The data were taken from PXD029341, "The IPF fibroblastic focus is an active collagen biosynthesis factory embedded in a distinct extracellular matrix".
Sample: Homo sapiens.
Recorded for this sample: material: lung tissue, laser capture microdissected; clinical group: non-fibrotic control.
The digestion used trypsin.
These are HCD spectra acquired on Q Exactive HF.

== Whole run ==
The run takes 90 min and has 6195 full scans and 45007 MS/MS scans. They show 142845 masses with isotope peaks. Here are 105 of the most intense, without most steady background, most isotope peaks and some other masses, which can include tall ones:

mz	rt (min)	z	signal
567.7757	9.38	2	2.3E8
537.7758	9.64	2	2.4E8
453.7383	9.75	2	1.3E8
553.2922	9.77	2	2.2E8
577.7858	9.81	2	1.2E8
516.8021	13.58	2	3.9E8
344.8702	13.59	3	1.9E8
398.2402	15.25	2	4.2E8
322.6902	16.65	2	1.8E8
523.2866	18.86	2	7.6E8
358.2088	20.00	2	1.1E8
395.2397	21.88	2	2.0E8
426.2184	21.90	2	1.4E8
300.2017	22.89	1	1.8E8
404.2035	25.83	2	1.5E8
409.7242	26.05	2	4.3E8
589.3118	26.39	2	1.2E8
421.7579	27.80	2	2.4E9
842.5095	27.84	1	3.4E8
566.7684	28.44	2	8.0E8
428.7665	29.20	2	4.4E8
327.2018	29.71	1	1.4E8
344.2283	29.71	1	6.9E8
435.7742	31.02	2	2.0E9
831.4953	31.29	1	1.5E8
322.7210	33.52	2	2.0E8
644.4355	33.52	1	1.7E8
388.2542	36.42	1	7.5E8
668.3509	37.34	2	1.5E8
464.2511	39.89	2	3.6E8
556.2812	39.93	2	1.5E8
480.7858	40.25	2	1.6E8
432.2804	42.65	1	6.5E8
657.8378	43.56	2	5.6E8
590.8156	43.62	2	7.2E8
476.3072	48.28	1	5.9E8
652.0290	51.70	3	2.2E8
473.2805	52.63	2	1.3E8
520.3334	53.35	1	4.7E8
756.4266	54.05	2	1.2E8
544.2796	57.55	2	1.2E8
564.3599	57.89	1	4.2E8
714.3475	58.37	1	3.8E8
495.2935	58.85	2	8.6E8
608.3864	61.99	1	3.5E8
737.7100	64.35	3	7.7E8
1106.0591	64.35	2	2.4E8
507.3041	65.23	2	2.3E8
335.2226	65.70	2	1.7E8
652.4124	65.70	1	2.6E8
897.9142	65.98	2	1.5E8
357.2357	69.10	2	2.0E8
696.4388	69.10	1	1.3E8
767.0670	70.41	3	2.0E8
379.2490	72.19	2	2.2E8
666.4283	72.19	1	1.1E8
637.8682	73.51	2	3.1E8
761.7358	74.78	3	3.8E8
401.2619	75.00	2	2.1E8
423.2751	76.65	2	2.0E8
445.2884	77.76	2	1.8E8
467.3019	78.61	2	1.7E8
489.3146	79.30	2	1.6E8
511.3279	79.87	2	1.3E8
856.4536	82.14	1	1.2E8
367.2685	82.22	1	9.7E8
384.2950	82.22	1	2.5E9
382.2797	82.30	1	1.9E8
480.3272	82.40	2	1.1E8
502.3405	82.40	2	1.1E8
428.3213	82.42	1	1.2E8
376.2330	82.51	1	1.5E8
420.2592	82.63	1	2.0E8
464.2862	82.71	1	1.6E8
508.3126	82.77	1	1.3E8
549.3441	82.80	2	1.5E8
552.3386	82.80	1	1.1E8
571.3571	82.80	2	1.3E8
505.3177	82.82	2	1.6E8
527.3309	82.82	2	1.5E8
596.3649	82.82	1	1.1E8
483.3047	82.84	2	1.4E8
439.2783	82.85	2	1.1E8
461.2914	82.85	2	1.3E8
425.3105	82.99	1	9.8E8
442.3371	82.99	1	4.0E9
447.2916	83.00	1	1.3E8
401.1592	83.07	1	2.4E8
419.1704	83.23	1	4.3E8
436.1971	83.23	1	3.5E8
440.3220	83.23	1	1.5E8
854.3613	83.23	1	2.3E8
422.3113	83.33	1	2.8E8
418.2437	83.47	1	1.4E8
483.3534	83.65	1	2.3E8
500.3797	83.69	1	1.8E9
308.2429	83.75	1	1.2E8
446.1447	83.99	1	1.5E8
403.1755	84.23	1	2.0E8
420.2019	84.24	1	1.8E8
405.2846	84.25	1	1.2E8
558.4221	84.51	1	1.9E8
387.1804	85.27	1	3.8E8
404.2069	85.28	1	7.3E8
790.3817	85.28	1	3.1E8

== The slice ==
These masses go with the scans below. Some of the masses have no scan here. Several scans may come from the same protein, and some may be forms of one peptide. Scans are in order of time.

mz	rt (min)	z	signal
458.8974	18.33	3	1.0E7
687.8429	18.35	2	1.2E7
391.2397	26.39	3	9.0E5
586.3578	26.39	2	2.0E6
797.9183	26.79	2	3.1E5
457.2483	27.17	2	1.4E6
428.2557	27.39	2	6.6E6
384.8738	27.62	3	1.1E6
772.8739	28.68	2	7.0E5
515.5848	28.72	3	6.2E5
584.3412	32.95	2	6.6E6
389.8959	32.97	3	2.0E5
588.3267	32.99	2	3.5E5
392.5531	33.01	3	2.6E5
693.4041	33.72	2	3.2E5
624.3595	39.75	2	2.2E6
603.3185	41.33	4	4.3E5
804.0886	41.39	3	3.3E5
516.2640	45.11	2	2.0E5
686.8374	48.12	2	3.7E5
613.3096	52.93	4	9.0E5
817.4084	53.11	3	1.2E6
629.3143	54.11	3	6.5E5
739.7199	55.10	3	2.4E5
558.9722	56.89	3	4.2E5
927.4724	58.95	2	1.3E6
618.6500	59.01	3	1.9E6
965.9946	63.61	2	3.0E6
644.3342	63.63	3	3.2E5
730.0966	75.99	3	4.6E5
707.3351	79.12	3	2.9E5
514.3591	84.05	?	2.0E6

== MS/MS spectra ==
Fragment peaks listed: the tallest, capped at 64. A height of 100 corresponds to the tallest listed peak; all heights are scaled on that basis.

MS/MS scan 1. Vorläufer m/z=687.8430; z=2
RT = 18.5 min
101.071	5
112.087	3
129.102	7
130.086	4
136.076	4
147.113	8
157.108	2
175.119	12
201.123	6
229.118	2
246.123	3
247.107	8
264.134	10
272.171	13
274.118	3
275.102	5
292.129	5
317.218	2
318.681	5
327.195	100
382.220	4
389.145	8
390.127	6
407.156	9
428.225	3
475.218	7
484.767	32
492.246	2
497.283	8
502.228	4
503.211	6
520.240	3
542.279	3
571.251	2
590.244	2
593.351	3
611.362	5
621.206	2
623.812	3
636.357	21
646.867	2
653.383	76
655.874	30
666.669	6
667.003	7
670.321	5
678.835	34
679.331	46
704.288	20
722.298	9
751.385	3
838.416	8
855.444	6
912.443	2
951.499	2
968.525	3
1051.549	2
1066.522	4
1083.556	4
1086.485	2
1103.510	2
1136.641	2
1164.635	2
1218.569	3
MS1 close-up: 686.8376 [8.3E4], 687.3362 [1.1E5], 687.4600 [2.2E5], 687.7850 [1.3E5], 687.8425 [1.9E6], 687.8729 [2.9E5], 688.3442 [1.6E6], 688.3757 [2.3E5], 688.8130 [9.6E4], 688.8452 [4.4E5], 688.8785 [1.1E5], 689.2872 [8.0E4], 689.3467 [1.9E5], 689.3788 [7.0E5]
Candidate: QYDISDPQRPR
Assignment confidence: very strong
Competing matches: none
Protein: Methanethiol oxidase (SELENBP1, Q13228)
Peak identities:
y5 2+: 327.20
y5: 653.38
p-NH3 2+: 679.33
p-H2O 2+: 678.84
y8 2+: 484.77
y5-NH3: 636.36
b6-H2O: 704.29
y2: 272.17
y1: 175.12
a2: 264.13
b3: 407.16
b6: 722.30
b3-H2O: 389.15
y7-NH3: 838.42
b3-NH3: 390.13
b4-NH3: 503.21
IS internal: 201.12
y7: 855.44
b2: 292.13
y5-NH3 2+: 318.68
b2-NH3: 275.10
a1: 101.07
imm(Y): 136.08
PQR internal: 382.22
y9: 1083.56
b4-H2O: 502.23
y9-NH3: 1066.52
b2-H2O: 274.12
y9 2+: 542.28
imm(R-NH3): 112.09
b4: 520.24
y8: 968.53
y10 2+: 623.81
y7 2+: 428.23
y6-NH3: 751.39
b9: 1103.51
b9-NH3: 1086.49
DI internal: 229.12
y1-H2O: 157.11
a4: 492.25
y8-NH3: 951.50
b5-NH3: 590.24

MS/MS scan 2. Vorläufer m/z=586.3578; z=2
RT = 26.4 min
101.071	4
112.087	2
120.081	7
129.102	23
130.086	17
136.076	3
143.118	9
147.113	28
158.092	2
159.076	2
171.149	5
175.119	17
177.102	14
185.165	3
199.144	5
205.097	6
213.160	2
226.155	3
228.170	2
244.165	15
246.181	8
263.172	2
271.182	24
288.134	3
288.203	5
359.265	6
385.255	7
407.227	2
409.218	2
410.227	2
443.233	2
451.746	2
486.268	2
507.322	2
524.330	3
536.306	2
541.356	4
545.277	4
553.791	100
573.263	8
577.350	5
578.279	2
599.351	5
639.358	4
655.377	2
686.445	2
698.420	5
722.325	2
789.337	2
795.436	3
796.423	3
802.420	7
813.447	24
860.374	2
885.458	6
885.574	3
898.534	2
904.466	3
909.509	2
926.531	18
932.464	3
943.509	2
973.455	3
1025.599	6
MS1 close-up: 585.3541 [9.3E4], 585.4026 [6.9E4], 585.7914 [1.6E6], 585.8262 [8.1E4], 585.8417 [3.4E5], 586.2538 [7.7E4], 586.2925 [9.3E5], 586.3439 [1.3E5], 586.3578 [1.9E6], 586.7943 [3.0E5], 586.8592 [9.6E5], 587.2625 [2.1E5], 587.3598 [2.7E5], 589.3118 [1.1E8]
Candidate: GTQGK(me)IVDLVK
Assignment confidence: strong
Competing matches: none
Protein: Alpha-1-antitrypsin (SERPINA1, P01009)
Peak identities:
y1: 147.11
b8: 813.45
y1-H2O: 129.10
b9: 926.53
y1-NH3: 130.09
y2: 246.18
y3: 359.27
b10: 1025.60
b6: 599.35
b7: 698.42
p-H2O 2+: 577.35
imm(Q): 101.07
y8: 885.57
b8-NH3: 796.42
b8-H2O: 795.44
b2: 159.08
b8 2+: 407.23
b9-NH3: 909.51
y2-H2O: 228.17
a9: 898.53
b5: 486.27
y9 2+: 507.32
y6: 686.45

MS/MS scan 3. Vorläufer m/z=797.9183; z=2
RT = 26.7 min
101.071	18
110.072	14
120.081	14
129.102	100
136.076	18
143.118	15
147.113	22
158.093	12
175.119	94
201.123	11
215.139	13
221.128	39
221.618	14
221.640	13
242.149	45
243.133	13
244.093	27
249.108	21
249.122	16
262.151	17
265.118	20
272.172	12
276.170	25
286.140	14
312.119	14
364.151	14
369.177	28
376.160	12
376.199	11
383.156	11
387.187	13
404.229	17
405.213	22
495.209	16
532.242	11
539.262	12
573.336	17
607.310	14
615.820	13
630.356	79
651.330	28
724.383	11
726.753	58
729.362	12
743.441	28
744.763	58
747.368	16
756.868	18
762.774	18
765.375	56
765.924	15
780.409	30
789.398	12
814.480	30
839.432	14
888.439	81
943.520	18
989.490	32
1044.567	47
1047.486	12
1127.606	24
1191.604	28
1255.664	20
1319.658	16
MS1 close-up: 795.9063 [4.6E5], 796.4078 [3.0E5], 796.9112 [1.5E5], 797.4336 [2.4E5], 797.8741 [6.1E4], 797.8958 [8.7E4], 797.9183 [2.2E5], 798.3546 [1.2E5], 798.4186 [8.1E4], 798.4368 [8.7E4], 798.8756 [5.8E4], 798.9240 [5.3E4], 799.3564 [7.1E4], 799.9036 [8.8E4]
Candidate: FKQM(ox)TEAIGPSTIR
Assignment confidence: very strong
Competing matches: none
Protein: Major vault protein (MVP, Q14764)
Peak identities:
y1: 175.12
y6: 630.36
y10: 1044.57
AIG internal: 242.15
y8: 814.48
y7: 743.44
y12-H2O 2+: 651.33
y11: 1191.60
b2: 276.17
y11-CH4SO: 1127.61
y12-CH4SO: 1255.66
imm(Q): 101.07
y9: 943.52
b3: 404.23
y5: 573.34
y12: 1319.66
PST internal: 286.14
imm(F): 120.08
p-NH3 2+: 789.40
y1-NH3: 158.09
y13 2+: 724.38

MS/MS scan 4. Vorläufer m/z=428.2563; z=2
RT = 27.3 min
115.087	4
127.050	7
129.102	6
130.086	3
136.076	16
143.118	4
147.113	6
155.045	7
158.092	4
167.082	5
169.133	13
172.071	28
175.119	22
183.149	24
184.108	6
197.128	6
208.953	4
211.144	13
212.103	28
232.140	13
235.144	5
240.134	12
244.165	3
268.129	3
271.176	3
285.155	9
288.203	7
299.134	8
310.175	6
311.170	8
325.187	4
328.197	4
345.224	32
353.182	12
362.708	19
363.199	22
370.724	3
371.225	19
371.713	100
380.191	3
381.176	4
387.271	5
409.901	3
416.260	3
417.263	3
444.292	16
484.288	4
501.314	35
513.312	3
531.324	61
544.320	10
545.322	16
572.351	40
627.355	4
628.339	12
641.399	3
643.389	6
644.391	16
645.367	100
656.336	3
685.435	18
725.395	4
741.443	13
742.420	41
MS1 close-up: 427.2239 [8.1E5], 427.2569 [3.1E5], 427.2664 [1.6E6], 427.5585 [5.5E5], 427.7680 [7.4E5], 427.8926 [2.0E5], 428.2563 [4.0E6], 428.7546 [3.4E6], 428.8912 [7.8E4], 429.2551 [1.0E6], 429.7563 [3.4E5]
Candidate: LPNSVLGR
Assignment confidence: very strong
Competing matches: none
Protein: EH domain-containing protein 2 (EHD2, Q9NZN4)
Peak identities:
y6: 645.37
y7 2+: 371.71
y5: 531.32
y7: 742.42
y3: 345.22
PN internal: 212.10
a2: 183.15
y1: 175.12
y7-NH3 2+: 363.20
y7-H2O 2+: 362.71
y4: 444.29
b2: 211.14
y2: 232.14
y6-NH3: 628.34
PNS internal: 299.13
PN-CO internal: 184.11
y1-NH3: 158.09
y7-NH3: 725.40
b3: 325.19
y6-H2O: 627.36
y3-NH3: 328.20
y5-H2O: 513.31
Likely also present: GNLANVIR/2 at m/z 428.75, with b2 172.07, b3 285.16, y2 288.20, y3 387.27, y4 501.31, y5 572.35, y6 685.44

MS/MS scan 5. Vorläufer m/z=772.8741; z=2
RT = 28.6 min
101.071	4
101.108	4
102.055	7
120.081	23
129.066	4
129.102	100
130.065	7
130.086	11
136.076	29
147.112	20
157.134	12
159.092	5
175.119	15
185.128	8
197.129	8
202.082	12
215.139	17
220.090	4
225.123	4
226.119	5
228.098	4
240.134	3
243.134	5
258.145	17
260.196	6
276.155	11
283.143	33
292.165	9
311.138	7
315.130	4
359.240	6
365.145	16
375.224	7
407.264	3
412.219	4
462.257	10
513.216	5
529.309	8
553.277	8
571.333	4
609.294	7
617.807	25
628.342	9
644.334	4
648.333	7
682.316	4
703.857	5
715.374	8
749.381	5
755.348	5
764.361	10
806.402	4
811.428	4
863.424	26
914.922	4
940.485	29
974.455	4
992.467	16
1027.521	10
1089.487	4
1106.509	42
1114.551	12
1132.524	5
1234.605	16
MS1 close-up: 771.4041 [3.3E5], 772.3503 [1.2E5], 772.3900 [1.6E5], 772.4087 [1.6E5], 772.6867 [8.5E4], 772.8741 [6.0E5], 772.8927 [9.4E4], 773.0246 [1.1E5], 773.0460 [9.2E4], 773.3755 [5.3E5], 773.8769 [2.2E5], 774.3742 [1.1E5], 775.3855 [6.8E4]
Candidate: FYKNEGGTWSVEK
Assignment confidence: very strong
Competing matches: none
Protein: Methanethiol oxidase (SELENBP1, Q13228)
Peak identities:
y1-H2O: 129.10
y10: 1106.51
a2: 283.14
imm(Y): 136.08
y8: 863.42
y11 2+: 617.81
imm(F): 120.08
y1: 147.11
y2-H2O: 258.15
y11: 1234.61
y9: 992.47
y2: 276.16
y1-NH3: 130.09
p-NH3 2+: 764.36
y4: 462.26
YK internal: 292.17
b4: 553.28
y5: 648.33
y3: 375.22
b2: 311.14
y11-NH3 2+: 609.29
imm(E): 102.06
imm(W): 159.09
y6: 749.38
y7: 806.40
b5: 682.32
y10-NH3: 1089.49
y9-H2O: 974.46
imm(K): 101.11

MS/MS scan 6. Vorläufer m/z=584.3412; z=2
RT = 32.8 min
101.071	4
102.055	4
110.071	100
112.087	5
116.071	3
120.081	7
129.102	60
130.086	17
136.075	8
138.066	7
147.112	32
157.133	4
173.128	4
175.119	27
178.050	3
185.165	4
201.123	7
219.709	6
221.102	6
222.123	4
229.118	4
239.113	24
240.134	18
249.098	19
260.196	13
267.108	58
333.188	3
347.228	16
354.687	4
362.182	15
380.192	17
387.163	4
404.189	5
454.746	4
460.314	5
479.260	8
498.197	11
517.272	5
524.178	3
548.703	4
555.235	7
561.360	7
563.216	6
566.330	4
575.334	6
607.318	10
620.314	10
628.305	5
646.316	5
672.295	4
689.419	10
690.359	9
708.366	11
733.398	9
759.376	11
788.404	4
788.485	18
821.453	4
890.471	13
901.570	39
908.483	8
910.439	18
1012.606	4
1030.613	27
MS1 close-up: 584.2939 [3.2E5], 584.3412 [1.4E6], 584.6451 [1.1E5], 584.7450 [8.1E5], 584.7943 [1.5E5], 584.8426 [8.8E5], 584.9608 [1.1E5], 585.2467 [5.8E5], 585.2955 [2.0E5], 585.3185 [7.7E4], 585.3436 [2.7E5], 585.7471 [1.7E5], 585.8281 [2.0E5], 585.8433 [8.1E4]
Candidate: HEIVQTLSLK
Assignment confidence: very strong
Competing matches: none
Protein: Methanethiol oxidase (SELENBP1, Q13228)
Peak identities:
imm(H): 110.07
y1-H2O: 129.10
b2: 267.11
y8: 901.57
y1: 147.11
y9: 1030.61
a2: 239.11
b2-H2O: 249.10
y7: 788.49
b3: 380.19
y1-NH3: 130.09
y3: 347.23
b3-H2O: 362.18
y2: 260.20
b8-H2O: 890.47
b6: 708.37
b5: 607.32
y6: 689.42
b6-H2O: 690.36
b4: 479.26
b8: 908.48
y5: 561.36
LS internal: 201.12
p-H2O 2+: 575.33
y4: 460.31
imm(E): 102.06
b6 2+: 354.69
imm(Q): 101.07
b8 2+: 454.75
b7: 821.45
y9-H2O: 1012.61
LS-CO internal: 173.13

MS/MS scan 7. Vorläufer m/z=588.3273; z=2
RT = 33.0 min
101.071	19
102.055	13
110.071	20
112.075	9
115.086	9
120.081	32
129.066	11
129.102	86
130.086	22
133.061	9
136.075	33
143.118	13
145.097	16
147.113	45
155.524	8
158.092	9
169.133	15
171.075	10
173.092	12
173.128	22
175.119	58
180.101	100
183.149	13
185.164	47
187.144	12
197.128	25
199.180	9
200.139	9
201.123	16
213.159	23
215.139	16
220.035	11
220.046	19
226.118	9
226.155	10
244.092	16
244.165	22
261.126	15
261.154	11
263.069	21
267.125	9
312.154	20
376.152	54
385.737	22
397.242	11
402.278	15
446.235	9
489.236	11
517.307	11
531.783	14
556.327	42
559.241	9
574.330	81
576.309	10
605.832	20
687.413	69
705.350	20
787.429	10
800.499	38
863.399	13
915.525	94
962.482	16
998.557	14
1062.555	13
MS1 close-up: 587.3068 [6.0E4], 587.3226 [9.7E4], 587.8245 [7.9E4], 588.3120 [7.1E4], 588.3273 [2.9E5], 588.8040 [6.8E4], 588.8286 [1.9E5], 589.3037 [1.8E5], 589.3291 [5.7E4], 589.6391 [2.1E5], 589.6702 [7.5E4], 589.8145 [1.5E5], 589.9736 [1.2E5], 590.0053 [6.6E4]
Candidate: IM(ox)DLLGDRVK
Assignment confidence: very strong
Competing matches: none
Protein: Amine oxidase [flavin-containing] B (MAOB, P27338)
Peak identities:
y8: 915.53
y1-H2O: 129.10
y5: 574.33
y6: 687.41
b3: 376.15
y1: 147.11
p-CH4SO 2+: 556.33
y7: 800.50
b2-CH4SO: 197.13
y1-NH3: 130.09
b3-CH4SO: 312.15
y3: 402.28
b2: 261.13
y9 2+: 531.78
y9-CH4SO: 998.56
y9: 1062.56
b4: 489.24
y4: 517.31

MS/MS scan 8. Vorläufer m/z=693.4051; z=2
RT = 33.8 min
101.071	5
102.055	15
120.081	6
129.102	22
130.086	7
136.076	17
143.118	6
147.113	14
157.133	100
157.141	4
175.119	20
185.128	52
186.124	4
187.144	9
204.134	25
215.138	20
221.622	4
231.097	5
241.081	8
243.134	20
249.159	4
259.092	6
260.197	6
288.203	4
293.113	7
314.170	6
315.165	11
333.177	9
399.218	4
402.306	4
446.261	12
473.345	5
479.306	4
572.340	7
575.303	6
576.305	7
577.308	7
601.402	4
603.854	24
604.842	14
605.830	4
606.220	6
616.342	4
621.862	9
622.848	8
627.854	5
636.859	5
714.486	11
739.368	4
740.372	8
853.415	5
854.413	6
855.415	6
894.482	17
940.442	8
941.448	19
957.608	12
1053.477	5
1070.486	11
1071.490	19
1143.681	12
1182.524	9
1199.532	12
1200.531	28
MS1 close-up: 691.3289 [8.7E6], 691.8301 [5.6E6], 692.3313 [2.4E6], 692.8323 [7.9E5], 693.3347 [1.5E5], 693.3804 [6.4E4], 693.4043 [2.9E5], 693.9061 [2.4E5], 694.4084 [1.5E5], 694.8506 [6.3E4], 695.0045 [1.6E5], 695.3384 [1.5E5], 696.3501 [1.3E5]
Candidate: IEGEGSVLQAK(me)LK
Assignment confidence: strong
Competing matches: none
Protein: Major vault protein (MVP, Q14764)
Peak identities:
y1-H2O: 129.10
a2: 215.14
b2: 243.13
imm(E): 102.06
y1: 147.11
y9: 957.61
y11: 1143.68
y6: 714.49
y11 2+: 572.34
y1-NH3: 130.09
y2: 260.20
imm(Q): 101.07
y12-H2O 2+: 627.85
y12 2+: 636.86
y4: 473.35
y5: 601.40
y9 2+: 479.31
y3: 402.31

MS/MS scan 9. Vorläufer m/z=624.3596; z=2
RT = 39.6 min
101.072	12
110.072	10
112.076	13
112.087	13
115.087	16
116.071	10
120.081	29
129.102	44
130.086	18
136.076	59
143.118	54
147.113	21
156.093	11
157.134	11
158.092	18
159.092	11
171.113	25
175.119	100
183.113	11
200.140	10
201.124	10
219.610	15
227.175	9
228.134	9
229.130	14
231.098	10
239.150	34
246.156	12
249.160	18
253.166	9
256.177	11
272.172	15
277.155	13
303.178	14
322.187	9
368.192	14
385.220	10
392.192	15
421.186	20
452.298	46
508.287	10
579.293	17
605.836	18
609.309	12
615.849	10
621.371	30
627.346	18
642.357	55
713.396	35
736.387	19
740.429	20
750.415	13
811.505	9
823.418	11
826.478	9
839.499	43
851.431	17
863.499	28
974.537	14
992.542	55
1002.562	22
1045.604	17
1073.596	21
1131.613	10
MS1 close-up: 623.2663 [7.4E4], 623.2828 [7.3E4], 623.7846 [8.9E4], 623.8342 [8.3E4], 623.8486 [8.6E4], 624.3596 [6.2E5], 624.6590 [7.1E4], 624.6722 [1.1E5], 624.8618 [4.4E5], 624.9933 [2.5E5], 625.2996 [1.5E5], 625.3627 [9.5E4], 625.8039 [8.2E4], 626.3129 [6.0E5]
Candidate: VRELELVYAR
Assignment confidence: very strong
Competing matches: none
Protein: Major vault protein (MVP, Q14764)
Peak identities:
y1: 175.12
imm(Y): 136.08
y8: 992.54
b7: 839.50
b2-NH3: 239.15
y5: 621.37
y7: 863.50
b8: 1002.56
b9: 1073.60
b6: 740.43
b5: 627.35
y1-NH3: 158.09
a9: 1045.60
y3-NH3: 392.19
b3-NH3: 368.19
y8-H2O: 974.54
y2-NH3: 229.13
y6: 750.42
imm(R-NH3): 112.09
y2: 246.16
b2: 256.18
p-NH3 2+: 615.85
y9-NH3: 1131.61
y4: 508.29
b3: 385.22
a7: 811.51

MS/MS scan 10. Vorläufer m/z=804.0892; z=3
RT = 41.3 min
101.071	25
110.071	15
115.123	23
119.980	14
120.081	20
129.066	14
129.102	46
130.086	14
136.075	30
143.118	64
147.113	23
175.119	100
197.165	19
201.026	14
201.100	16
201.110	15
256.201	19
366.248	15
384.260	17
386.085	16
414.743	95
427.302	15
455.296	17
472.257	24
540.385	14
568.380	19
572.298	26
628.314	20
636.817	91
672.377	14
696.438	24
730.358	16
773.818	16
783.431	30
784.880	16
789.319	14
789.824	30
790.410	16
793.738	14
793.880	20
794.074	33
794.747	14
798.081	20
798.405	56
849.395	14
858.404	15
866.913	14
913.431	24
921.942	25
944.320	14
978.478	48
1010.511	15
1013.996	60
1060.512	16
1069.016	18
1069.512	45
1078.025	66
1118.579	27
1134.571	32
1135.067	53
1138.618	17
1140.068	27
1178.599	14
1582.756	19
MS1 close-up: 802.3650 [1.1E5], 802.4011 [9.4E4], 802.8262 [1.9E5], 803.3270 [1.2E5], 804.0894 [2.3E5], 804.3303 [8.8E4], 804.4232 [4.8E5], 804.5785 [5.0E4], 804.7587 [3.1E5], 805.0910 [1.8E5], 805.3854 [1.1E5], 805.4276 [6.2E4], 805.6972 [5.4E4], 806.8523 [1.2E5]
Candidate: K(me)IQALQQQADEAEDRAQGLQR
Assignment confidence: strong
Competing matches: none
Protein: Tropomyosin alpha-4 chain (TPM4, P67936)
Peak identities:
y1: 175.12
y7 2+: 414.74
y11 2+: 636.82
y19 2+: 1078.03
y18 2+: 1014.00
p-NH3 3+: 798.41
y20 2+ isotope: 1135.07
y17 2+: 978.48
y19-NH3 2+: 1069.51
y20 2+: 1134.57
y10 2+: 572.30
y16 2+: 921.94
imm(Q): 101.07
b6: 696.44
y8 2+: 472.26
y16-NH3 2+: 913.43
a1: 115.12
p-H2O 3+: 798.08
y14 2+: 793.88
b14: 1582.76
b5: 568.38
b2: 256.20
y19-H2O 2+: 1069.02
b3: 384.26
b10: 1138.62
b4: 455.30
y14-H2O 2+: 784.88
a4: 427.30
b3-H2O: 366.25
y15-NH3 2+: 849.40
a5: 540.39
y6: 672.38

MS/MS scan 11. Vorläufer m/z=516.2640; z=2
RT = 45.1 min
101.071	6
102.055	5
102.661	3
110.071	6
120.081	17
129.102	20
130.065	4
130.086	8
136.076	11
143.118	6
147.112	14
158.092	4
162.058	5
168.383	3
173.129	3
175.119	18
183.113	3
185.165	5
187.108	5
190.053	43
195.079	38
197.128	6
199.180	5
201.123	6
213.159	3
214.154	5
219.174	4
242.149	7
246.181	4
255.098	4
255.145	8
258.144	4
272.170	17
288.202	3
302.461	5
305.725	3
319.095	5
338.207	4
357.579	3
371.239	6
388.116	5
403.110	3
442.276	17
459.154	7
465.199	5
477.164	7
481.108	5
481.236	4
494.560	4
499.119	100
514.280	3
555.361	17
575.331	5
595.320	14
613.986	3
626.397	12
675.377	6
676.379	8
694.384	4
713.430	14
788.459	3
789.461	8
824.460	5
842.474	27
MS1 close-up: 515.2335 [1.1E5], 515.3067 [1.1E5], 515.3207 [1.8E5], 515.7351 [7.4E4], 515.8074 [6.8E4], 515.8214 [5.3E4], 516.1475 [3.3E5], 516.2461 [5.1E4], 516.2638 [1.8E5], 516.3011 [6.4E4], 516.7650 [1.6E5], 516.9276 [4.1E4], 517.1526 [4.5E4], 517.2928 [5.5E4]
Candidate: (ac)-M(ox)ESALAVPR
Assignment confidence: very strong
Competing matches: none
Protein: Trans-3-hydroxy-L-proline dehydratase (L3HYPDH, Q96EM0)
Peak identities:
b1: 190.05
y8: 842.47
y1: 175.12
y5: 555.36
y4: 442.28
y2: 272.17
y7: 713.43
y6: 626.40
y2-NH3: 255.15
b4: 477.16
b4-H2O: 459.15
y3: 371.24
a1: 162.06
imm(E): 102.06
b3-H2O: 388.12
y8-H2O: 824.46
b2: 319.10
y1-NH3: 158.09
b2-CH4SO: 255.10

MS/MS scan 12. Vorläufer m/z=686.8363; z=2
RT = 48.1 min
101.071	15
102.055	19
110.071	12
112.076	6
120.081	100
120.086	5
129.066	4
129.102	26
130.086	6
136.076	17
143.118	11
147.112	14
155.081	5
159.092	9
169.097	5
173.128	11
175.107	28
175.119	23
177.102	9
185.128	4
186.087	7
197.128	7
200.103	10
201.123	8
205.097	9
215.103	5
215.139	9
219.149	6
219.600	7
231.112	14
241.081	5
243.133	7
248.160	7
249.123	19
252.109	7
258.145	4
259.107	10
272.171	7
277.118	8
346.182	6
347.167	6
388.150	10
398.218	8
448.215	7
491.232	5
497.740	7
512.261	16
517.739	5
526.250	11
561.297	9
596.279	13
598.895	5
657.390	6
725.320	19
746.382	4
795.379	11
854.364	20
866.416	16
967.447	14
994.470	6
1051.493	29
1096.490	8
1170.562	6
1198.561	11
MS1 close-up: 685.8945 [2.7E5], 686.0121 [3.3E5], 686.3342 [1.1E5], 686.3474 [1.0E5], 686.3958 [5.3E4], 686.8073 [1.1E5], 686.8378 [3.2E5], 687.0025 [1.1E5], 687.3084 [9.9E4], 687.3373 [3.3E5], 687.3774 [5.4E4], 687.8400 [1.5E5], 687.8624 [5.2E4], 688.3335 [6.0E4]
Candidate: FLHNPDAAQGFVG
Assignment confidence: very strong
Competing matches: none
Protein: Methanethiol oxidase (SELENBP1, Q13228)
Peak identities:
imm(F): 120.08
b10: 1051.49
y2: 175.11
b8: 866.42
b4: 512.26
imm(Q): 101.07
imm(H): 110.07
b11: 1198.56
b10 2+: 526.25
b7: 795.38
b3: 398.22
b9 2+: 497.74
a11: 1170.56
b9: 994.47
b10-NH3 2+: 517.74

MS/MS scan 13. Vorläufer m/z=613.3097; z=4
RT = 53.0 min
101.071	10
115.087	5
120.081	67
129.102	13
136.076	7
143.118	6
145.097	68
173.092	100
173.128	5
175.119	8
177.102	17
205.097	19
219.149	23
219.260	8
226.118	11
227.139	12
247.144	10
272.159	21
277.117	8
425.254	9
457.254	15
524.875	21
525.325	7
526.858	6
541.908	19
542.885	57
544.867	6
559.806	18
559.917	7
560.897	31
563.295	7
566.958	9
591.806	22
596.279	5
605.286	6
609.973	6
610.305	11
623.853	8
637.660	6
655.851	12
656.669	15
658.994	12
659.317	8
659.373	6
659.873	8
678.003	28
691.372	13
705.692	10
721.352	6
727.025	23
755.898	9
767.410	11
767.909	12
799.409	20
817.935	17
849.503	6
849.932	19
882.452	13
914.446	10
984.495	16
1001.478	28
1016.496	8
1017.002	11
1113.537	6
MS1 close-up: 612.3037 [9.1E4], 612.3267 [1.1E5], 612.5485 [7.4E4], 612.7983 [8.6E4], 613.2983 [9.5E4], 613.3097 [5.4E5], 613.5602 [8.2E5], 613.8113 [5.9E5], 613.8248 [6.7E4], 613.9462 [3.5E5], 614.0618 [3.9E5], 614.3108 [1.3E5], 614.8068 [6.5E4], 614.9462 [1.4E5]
Candidate: TAVFGFETSEAKGPDGM(ox)ALPRPR
Assignment confidence: very strong
Competing matches: none
Protein: Major vault protein (MVP, Q14764)
Peak identities:
b2: 173.09
a2: 145.10
imm(F): 120.08
y19 3+: 678.00
b21 3+: 727.03
VF-CO internal: 219.15
y11 2+: 591.81
b3: 272.16
y15 2+: 799.41
y16 2+: 849.93
FG internal: 205.10
y11-CH4SO 2+: 559.81
y16-CH4SO 2+: 817.94
FG-CO internal: 177.10
y19-CH4SO 2+: 984.50
y8 2+: 457.25
y17-CH4SO 2+: 882.45
y13 2+: 691.37
y12 2+: 655.85
y18 3+: 658.99
y15-CH4SO 2+ isotope: 767.91
y15-CH4SO 2+: 767.41
y17 3+ isotope: 610.31
y19 2+ isotope: 1017.00
y17 2+: 914.45
VF internal: 247.14
y8-CH4SO 2+: 425.25
y16 3+: 566.96
y14 2+: 755.90
y1: 175.12
FE internal: 277.12
y12-CH4SO 2+: 623.85
y13-CH4SO 2+ isotope: 659.87
y19 2+: 1016.50
y4: 525.33
y10 2+: 563.30
y17 3+: 609.97
y13-CH4SO 2+: 659.37
y8-CH4SO: 849.50

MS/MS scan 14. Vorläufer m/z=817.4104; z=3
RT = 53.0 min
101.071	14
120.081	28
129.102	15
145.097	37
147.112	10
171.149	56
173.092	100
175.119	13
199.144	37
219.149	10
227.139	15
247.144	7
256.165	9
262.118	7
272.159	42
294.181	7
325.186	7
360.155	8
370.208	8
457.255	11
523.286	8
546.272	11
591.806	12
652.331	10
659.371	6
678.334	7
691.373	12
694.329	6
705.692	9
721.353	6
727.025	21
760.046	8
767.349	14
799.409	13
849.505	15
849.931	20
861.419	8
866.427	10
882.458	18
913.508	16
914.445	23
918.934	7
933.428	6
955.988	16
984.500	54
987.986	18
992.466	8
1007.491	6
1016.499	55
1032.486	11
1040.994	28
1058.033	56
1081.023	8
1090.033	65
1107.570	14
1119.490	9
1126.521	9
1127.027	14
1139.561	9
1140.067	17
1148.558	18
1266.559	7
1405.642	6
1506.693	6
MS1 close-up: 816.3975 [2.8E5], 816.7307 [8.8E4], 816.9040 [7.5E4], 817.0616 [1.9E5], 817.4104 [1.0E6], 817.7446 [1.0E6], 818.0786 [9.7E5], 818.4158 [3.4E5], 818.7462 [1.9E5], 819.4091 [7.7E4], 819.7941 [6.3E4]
The same neutral mass as scan 13, at another charge and at about the same time. Recurring here: that scan's y1, y8 2+, y11 2+, y13 2+, y15 2+, y16 2+, y17 2+ and y19 2+.
Candidate: TAVFGFETSEAKGPDGM(ox)ALPRPR
Assignment confidence: very strong
Competing matches: none
Protein: Major vault protein (MVP, Q14764)
Peak identities:
b2: 173.09
b21 2+: 1090.03
y19 2+: 1016.50
y19-CH4SO 2+: 984.50
b3: 272.16
a2: 145.10
imm(F): 120.08
y17 2+: 914.45
y20 3+: 727.03
y16 2+: 849.93
y18 2+: 987.99
y17-CH4SO 2+: 882.46
y21 2+ isotope: 1140.07
y18-CH4SO 2+: 955.99
y8: 913.51
y8-CH4SO: 849.51
y10-H2O: 1107.57
y1: 175.12
y15 2+: 799.41
y11 2+: 591.81
y13 2+: 691.37
y8 2+: 457.26
VF-CO internal: 219.15
y21 2+: 1139.56
y21 3+: 760.05
b21-H2O 2+: 1081.02
VF internal: 247.14
y13-CH4SO 2+: 659.37
y19-H2O 2+: 1007.49

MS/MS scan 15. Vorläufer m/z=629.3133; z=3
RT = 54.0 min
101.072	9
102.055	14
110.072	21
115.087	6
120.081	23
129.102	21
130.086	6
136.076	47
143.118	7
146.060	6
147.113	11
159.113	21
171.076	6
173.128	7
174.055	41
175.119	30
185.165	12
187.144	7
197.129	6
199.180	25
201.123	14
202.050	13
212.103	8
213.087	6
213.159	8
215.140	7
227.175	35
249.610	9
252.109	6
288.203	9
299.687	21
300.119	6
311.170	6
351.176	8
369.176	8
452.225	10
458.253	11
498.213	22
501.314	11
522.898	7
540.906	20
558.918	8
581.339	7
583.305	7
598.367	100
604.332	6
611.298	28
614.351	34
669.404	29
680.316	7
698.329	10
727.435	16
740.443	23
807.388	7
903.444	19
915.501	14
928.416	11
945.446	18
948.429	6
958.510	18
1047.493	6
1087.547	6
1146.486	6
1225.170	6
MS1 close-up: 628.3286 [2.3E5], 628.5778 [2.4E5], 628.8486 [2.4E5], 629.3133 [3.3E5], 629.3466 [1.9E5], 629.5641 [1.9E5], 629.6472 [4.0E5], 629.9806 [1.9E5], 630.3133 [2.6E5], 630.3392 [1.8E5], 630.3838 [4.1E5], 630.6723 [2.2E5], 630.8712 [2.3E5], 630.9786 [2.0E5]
Candidate: HNVM(ox)ISTEW(diox)AAPNVLR
Assignment confidence: strong
Competing matches: none
Protein: Methanethiol oxidase (SELENBP1, Q13228)
Peak identities:
y5: 598.37
y1: 175.12
y6: 669.40
b5: 611.30
y7: 740.44
b4: 498.21
imm(H): 110.07
y5 2+: 299.69
y8: 958.51
imm(E): 102.06
b8: 928.42
y4: 501.31
b6: 698.33
y2: 288.20
b4 2+: 249.61
b3: 351.18
a5: 583.31
b6-H2O: 680.32
y5-NH3: 581.34
PNV internal: 311.17
y9: 1087.55
b9: 1146.49
b2: 252.11

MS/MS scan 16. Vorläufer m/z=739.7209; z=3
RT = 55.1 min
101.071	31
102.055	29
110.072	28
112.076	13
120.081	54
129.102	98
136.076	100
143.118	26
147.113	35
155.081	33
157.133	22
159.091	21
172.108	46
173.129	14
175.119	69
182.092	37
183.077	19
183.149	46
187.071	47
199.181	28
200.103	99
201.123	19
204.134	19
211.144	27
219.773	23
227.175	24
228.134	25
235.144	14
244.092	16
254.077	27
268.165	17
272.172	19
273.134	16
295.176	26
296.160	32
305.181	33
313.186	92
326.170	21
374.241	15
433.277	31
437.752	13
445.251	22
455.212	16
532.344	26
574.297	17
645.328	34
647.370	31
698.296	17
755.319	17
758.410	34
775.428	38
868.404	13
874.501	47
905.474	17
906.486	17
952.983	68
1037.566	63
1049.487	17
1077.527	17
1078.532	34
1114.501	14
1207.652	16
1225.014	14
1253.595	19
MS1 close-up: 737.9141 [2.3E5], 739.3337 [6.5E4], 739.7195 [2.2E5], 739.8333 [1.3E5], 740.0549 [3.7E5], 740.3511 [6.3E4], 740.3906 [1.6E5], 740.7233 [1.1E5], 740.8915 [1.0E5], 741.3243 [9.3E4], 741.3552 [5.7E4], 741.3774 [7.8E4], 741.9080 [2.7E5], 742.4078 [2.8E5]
Candidate: QAIPLDENEGIYVQDVKTGK
Assignment confidence: very strong
Competing matches: none
Protein: Major vault protein (MVP, Q14764)
Peak identities:
imm(Y): 136.08
b2: 200.10
y1-H2O: 129.10
b3: 313.19
y17 2+: 952.98
y9: 1037.57
y8: 874.50
EG internal: 187.07
IP-CO internal: 183.15
a2: 172.11
y7: 775.43
b2-H2O: 182.09
y1: 147.11
y7-NH3: 758.41
y3: 305.18
b3-NH3: 296.16
y6: 647.37
a1: 101.07
y4: 433.28
imm(E): 102.06
IP internal: 211.14
b3-H2O: 295.18
y5: 532.34
VQ internal: 228.13
PLD internal: 326.17
b2-NH3: 183.08
y2: 204.13
b10-H2O: 1049.49
PLDENE internal: 698.30
EN internal: 244.09
PLDE internal: 455.21
y8 2+: 437.75

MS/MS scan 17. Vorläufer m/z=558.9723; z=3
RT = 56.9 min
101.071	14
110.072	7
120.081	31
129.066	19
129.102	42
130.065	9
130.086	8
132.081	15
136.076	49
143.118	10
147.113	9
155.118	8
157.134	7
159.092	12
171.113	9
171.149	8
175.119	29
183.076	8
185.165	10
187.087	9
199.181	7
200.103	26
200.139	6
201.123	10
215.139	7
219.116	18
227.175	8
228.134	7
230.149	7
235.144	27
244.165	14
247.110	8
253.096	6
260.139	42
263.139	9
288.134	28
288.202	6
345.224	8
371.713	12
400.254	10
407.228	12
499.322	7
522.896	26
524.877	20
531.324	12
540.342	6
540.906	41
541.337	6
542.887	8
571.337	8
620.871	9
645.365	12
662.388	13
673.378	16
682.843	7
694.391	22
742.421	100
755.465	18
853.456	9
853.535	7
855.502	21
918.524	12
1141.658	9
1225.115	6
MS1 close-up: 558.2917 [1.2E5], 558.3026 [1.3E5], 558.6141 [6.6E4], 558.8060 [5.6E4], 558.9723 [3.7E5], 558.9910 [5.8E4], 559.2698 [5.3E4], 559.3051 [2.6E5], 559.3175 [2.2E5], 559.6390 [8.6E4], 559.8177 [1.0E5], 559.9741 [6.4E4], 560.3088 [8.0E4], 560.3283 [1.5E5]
Against scan 4, this peptide measures about 819.40 Da heavier. Recurring here: scan 4's y1, y3, y5, y6, y7 and y7 2+.
Candidate: TWM(ox)VGTKLPNSVLGR
Assignment confidence: very strong
Competing matches: none
Protein: EH domain-containing protein 2 (EHD2, Q9NZN4)
Peak identities:
y7: 742.42
a2: 260.14
y1: 175.12
b2: 288.13
y13 2+: 694.39
y8: 855.50
y13-CH4SO 2+: 662.39
y7 2+: 371.71
y6: 645.37
imm(W): 159.09
y5: 531.32
GTKL internal: 400.25
y12 2+: 620.87
y11: 1141.66
y3: 345.22
y11 2+: 571.34

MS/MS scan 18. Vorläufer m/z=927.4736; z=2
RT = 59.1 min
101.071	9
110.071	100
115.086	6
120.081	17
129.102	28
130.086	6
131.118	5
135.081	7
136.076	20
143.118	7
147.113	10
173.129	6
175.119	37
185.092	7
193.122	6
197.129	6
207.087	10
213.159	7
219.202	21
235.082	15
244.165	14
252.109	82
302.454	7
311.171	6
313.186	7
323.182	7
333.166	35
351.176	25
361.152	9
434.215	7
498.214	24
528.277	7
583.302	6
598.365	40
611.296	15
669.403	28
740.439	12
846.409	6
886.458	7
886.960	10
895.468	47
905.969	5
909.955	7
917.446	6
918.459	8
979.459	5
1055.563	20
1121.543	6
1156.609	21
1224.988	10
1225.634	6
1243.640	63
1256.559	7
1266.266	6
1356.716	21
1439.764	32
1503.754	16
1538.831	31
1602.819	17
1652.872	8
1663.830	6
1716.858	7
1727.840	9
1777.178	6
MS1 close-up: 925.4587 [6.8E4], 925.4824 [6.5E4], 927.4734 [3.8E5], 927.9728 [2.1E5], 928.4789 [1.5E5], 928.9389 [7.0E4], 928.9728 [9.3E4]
Against scan 15, the neutral mass is about 31.99 Da lighter. Recurring here: that scan's b2, b3, b4, b5, y1, y5, y6 and y7. Moved by the same mass: that scan's y9 to 1055.56.
Candidate: HNVM(ox)ISTEWAAPNVLR
Assignment confidence: very strong
Competing matches: none
Protein: Methanethiol oxidase (SELENBP1, Q13228)
Peak identities:
imm(H): 110.07
b2: 252.11
y11: 1243.64
p-CH4SO 2+: 895.47
y5: 598.37
y1: 175.12
b3-H2O: 333.17
y13-CH4SO: 1439.76
y14-CH4SO: 1538.83
y6: 669.40
b3: 351.18
b4: 498.21
y10: 1156.61
y12: 1356.72
y9: 1055.56
y14: 1602.82
y13: 1503.75
b2-NH3: 235.08
b5: 611.30
y7: 740.44
NVM(ox) internal: 361.15
p-H2O 2+: 918.46
y15-CH4SO: 1652.87
y9 2+: 528.28
y15: 1716.86
a3: 323.18
b4-CH4SO: 434.22
b11: 1256.56
VL internal: 213.16
a5: 583.30
y11-H2O: 1225.63
PNV internal: 311.17

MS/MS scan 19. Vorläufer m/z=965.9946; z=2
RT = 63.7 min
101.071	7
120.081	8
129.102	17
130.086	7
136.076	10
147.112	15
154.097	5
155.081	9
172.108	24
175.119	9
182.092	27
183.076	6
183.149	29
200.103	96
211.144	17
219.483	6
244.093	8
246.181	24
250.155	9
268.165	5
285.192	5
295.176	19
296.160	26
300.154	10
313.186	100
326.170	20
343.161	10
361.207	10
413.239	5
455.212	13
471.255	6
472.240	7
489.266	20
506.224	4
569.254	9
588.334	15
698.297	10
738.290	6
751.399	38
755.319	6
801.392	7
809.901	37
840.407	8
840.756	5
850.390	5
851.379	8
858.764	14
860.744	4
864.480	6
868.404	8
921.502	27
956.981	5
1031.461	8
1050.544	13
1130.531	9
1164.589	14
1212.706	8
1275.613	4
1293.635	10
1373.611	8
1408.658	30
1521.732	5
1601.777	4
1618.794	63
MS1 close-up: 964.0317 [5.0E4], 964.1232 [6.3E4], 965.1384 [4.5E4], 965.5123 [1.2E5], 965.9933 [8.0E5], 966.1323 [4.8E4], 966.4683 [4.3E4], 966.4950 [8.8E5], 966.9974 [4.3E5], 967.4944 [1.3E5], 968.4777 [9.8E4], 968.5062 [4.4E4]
Against scan 16, this peptide measures about 286.17 Da lighter. Shared peaks include scan 16's b2, b3 and y1. Moved by the same mass: scan 16's y5 to 246.18 (y2 here), y6 to 361.21 (y3 here), y7 to 489.27 (y4 here), y8 to 588.33 (y5 here), y9 to 751.40 (y6 here).
Candidate: QAIPLDENEGIYVQDVK
Assignment confidence: very strong
Competing matches: none
Protein: Major vault protein (MVP, Q14764)
Peak identities:
b3: 313.19
b2: 200.10
y14: 1618.79
y6: 751.40
y14 2+: 809.90
y12: 1408.66
IP-CO internal: 183.15
b2-H2O: 182.09
y8: 921.50
b3-NH3: 296.16
y2: 246.18
a2: 172.11
PLD internal: 326.17
y4: 489.27
b3-H2O: 295.18
y1-H2O: 129.10
IP internal: 211.14
y5: 588.33
y1: 147.11
y10: 1164.59
PLDE internal: 455.21
y9: 1050.54
EGI internal: 300.15
y11: 1293.64
imm(Y): 136.08
PLDENE internal: 698.30
y3: 361.21
VQD internal: 343.16
PLDEN internal: 569.25
EN internal: 244.09
y4-NH3: 472.24
y14-NH3 2+: 801.39
a1: 101.07
y1-NH3: 130.09
y7: 864.48
b2-NH3: 183.08
y4-H2O: 471.26
a3: 285.19
y13: 1521.73
p-H2O 2+: 956.98
y14-NH3: 1601.78
YVQD internal: 506.22
y11-H2O: 1275.61

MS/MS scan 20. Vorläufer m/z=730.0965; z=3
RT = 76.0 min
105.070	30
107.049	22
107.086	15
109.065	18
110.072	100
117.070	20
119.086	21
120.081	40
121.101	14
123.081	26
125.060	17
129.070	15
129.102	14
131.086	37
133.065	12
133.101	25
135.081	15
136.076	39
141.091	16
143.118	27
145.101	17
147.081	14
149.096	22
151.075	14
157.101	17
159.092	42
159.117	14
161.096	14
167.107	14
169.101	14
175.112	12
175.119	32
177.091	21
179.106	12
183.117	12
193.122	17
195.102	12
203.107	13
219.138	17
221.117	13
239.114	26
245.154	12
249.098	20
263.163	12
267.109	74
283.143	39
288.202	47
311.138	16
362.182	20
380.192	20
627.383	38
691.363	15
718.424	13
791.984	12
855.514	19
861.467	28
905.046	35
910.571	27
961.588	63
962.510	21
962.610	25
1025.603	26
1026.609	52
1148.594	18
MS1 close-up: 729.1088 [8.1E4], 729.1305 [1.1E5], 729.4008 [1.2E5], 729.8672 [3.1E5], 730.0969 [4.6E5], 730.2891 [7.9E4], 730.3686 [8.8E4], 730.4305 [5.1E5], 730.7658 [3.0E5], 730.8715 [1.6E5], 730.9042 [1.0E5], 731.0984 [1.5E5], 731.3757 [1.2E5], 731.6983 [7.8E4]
Candidate: HEIVQTLSLK(me)DGLIPLEIR
Assignment confidence: very weak
Competing matches: none
Protein: Methanethiol oxidase (SELENBP1, Q13228), if the peptide is right
Peak identities:
imm(H): 110.07
b2: 267.11
y17 2+: 961.59
y2: 288.20
y5: 627.38
y16 2+: 905.05
y1: 175.12
y8: 910.57
y9: 1025.60
a2: 239.11
b2-H2O: 249.10
b3-H2O: 362.18
b3: 380.19
y15 2+: 855.51

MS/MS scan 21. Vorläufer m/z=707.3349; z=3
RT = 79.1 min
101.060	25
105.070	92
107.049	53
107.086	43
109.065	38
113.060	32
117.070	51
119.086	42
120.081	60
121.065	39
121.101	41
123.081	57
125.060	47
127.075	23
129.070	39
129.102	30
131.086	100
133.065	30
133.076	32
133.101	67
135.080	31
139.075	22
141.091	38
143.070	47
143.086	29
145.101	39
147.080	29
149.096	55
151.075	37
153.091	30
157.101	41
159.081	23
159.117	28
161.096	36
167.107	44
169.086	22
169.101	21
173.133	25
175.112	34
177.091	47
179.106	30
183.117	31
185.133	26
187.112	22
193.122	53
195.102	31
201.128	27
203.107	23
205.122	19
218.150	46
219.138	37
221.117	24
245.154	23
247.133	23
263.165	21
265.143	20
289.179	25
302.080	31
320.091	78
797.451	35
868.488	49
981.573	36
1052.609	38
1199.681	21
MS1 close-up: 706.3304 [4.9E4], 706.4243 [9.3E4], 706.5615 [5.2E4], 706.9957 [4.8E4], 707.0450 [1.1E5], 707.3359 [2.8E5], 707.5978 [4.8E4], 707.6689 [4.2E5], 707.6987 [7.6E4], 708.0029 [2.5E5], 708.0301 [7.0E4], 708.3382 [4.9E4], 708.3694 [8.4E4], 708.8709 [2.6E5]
Candidate: DGM(ox)LDDEEFALASHLIEAK
Assignment confidence: strong
Competing matches: none
Protein: EH domain-containing protein 2 (EHD2, Q9NZN4)
Peak identities:
b3: 320.09
imm(F): 120.08
y8: 868.49
y2: 218.15
y10: 1052.61
y9: 981.57
y7: 797.45
b3-H2O: 302.08
y1-H2O: 129.10
y11: 1199.68

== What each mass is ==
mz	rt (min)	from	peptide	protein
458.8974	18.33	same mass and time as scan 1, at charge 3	QYDISDPQRPR	SELENBP1
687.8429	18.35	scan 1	QYDISDPQRPR	SELENBP1
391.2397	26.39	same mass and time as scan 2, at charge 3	GTQGK(me)IVDLVK	SERPINA1
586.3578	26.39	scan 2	GTQGK(me)IVDLVK	SERPINA1
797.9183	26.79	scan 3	FKQM(ox)TEAIGPSTIR	MVP
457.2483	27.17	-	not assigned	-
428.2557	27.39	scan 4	LPNSVLGR	EHD2
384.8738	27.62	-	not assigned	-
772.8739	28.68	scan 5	FYKNEGGTWSVEK	SELENBP1
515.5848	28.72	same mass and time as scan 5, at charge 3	FYKNEGGTWSVEK	SELENBP1
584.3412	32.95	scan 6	HEIVQTLSLK	SELENBP1
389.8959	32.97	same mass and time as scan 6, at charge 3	HEIVQTLSLK	SELENBP1
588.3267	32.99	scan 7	IM(ox)DLLGDRVK	MAOB
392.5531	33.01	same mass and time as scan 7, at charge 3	IM(ox)DLLGDRVK	MAOB
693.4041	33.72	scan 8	IEGEGSVLQAK(me)LK	MVP
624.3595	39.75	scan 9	VRELELVYAR	MVP
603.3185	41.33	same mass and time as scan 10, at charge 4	K(me)IQALQQQADEAEDRAQGLQR	TPM4
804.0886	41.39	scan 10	K(me)IQALQQQADEAEDRAQGLQR	TPM4
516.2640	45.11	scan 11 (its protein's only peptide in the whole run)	(ac)-M(ox)ESALAVPR	L3HYPDH (rests on one peptide)
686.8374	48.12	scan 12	FLHNPDAAQGFVG	SELENBP1
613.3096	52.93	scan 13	TAVFGFETSEAKGPDGM(ox)ALPRPR	MVP
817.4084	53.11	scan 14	TAVFGFETSEAKGPDGM(ox)ALPRPR	MVP
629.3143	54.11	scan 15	HNVM(ox)ISTEW(diox)AAPNVLR	SELENBP1
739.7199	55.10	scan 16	QAIPLDENEGIYVQDVKTGK	MVP
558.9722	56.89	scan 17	TWM(ox)VGTKLPNSVLGR	EHD2
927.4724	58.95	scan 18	HNVM(ox)ISTEWAAPNVLR	SELENBP1
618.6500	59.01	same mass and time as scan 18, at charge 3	HNVM(ox)ISTEWAAPNVLR	SELENBP1
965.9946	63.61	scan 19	QAIPLDENEGIYVQDVK	MVP
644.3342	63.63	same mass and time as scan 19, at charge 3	QAIPLDENEGIYVQDVK	MVP
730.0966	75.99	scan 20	HEIVQTLSLK(me)DGLIPLEIR (only a guess)	SELENBP1, if the peptide is right
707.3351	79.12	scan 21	DGM(ox)LDDEEFALASHLIEAK	EHD2
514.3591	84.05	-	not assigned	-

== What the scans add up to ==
- Scans 1, 5, 6, 12, 15 and 18: 5 peptides of Methanethiol oxidase (SELENBP1, Q13228). These scans cover residues 196-211, 236-245, 255-267, 277-289 and 334-344 of its 472 residues. Scan 20 may belong here too.
- Scans 3, 8, 9, 13, 14, 16 and 19: 6 peptides of Major vault protein (MVP, Q14764). These scans cover residues 378-397, 601-623, 735-747, 765-774 and 795-808 of its 893 residues.
- Scans 4, 17 and 21: 3 peptides of EH domain-containing protein 2 (EHD2, Q9NZN4). These scans cover residues 474-488 and 498-516 of its 543 residues.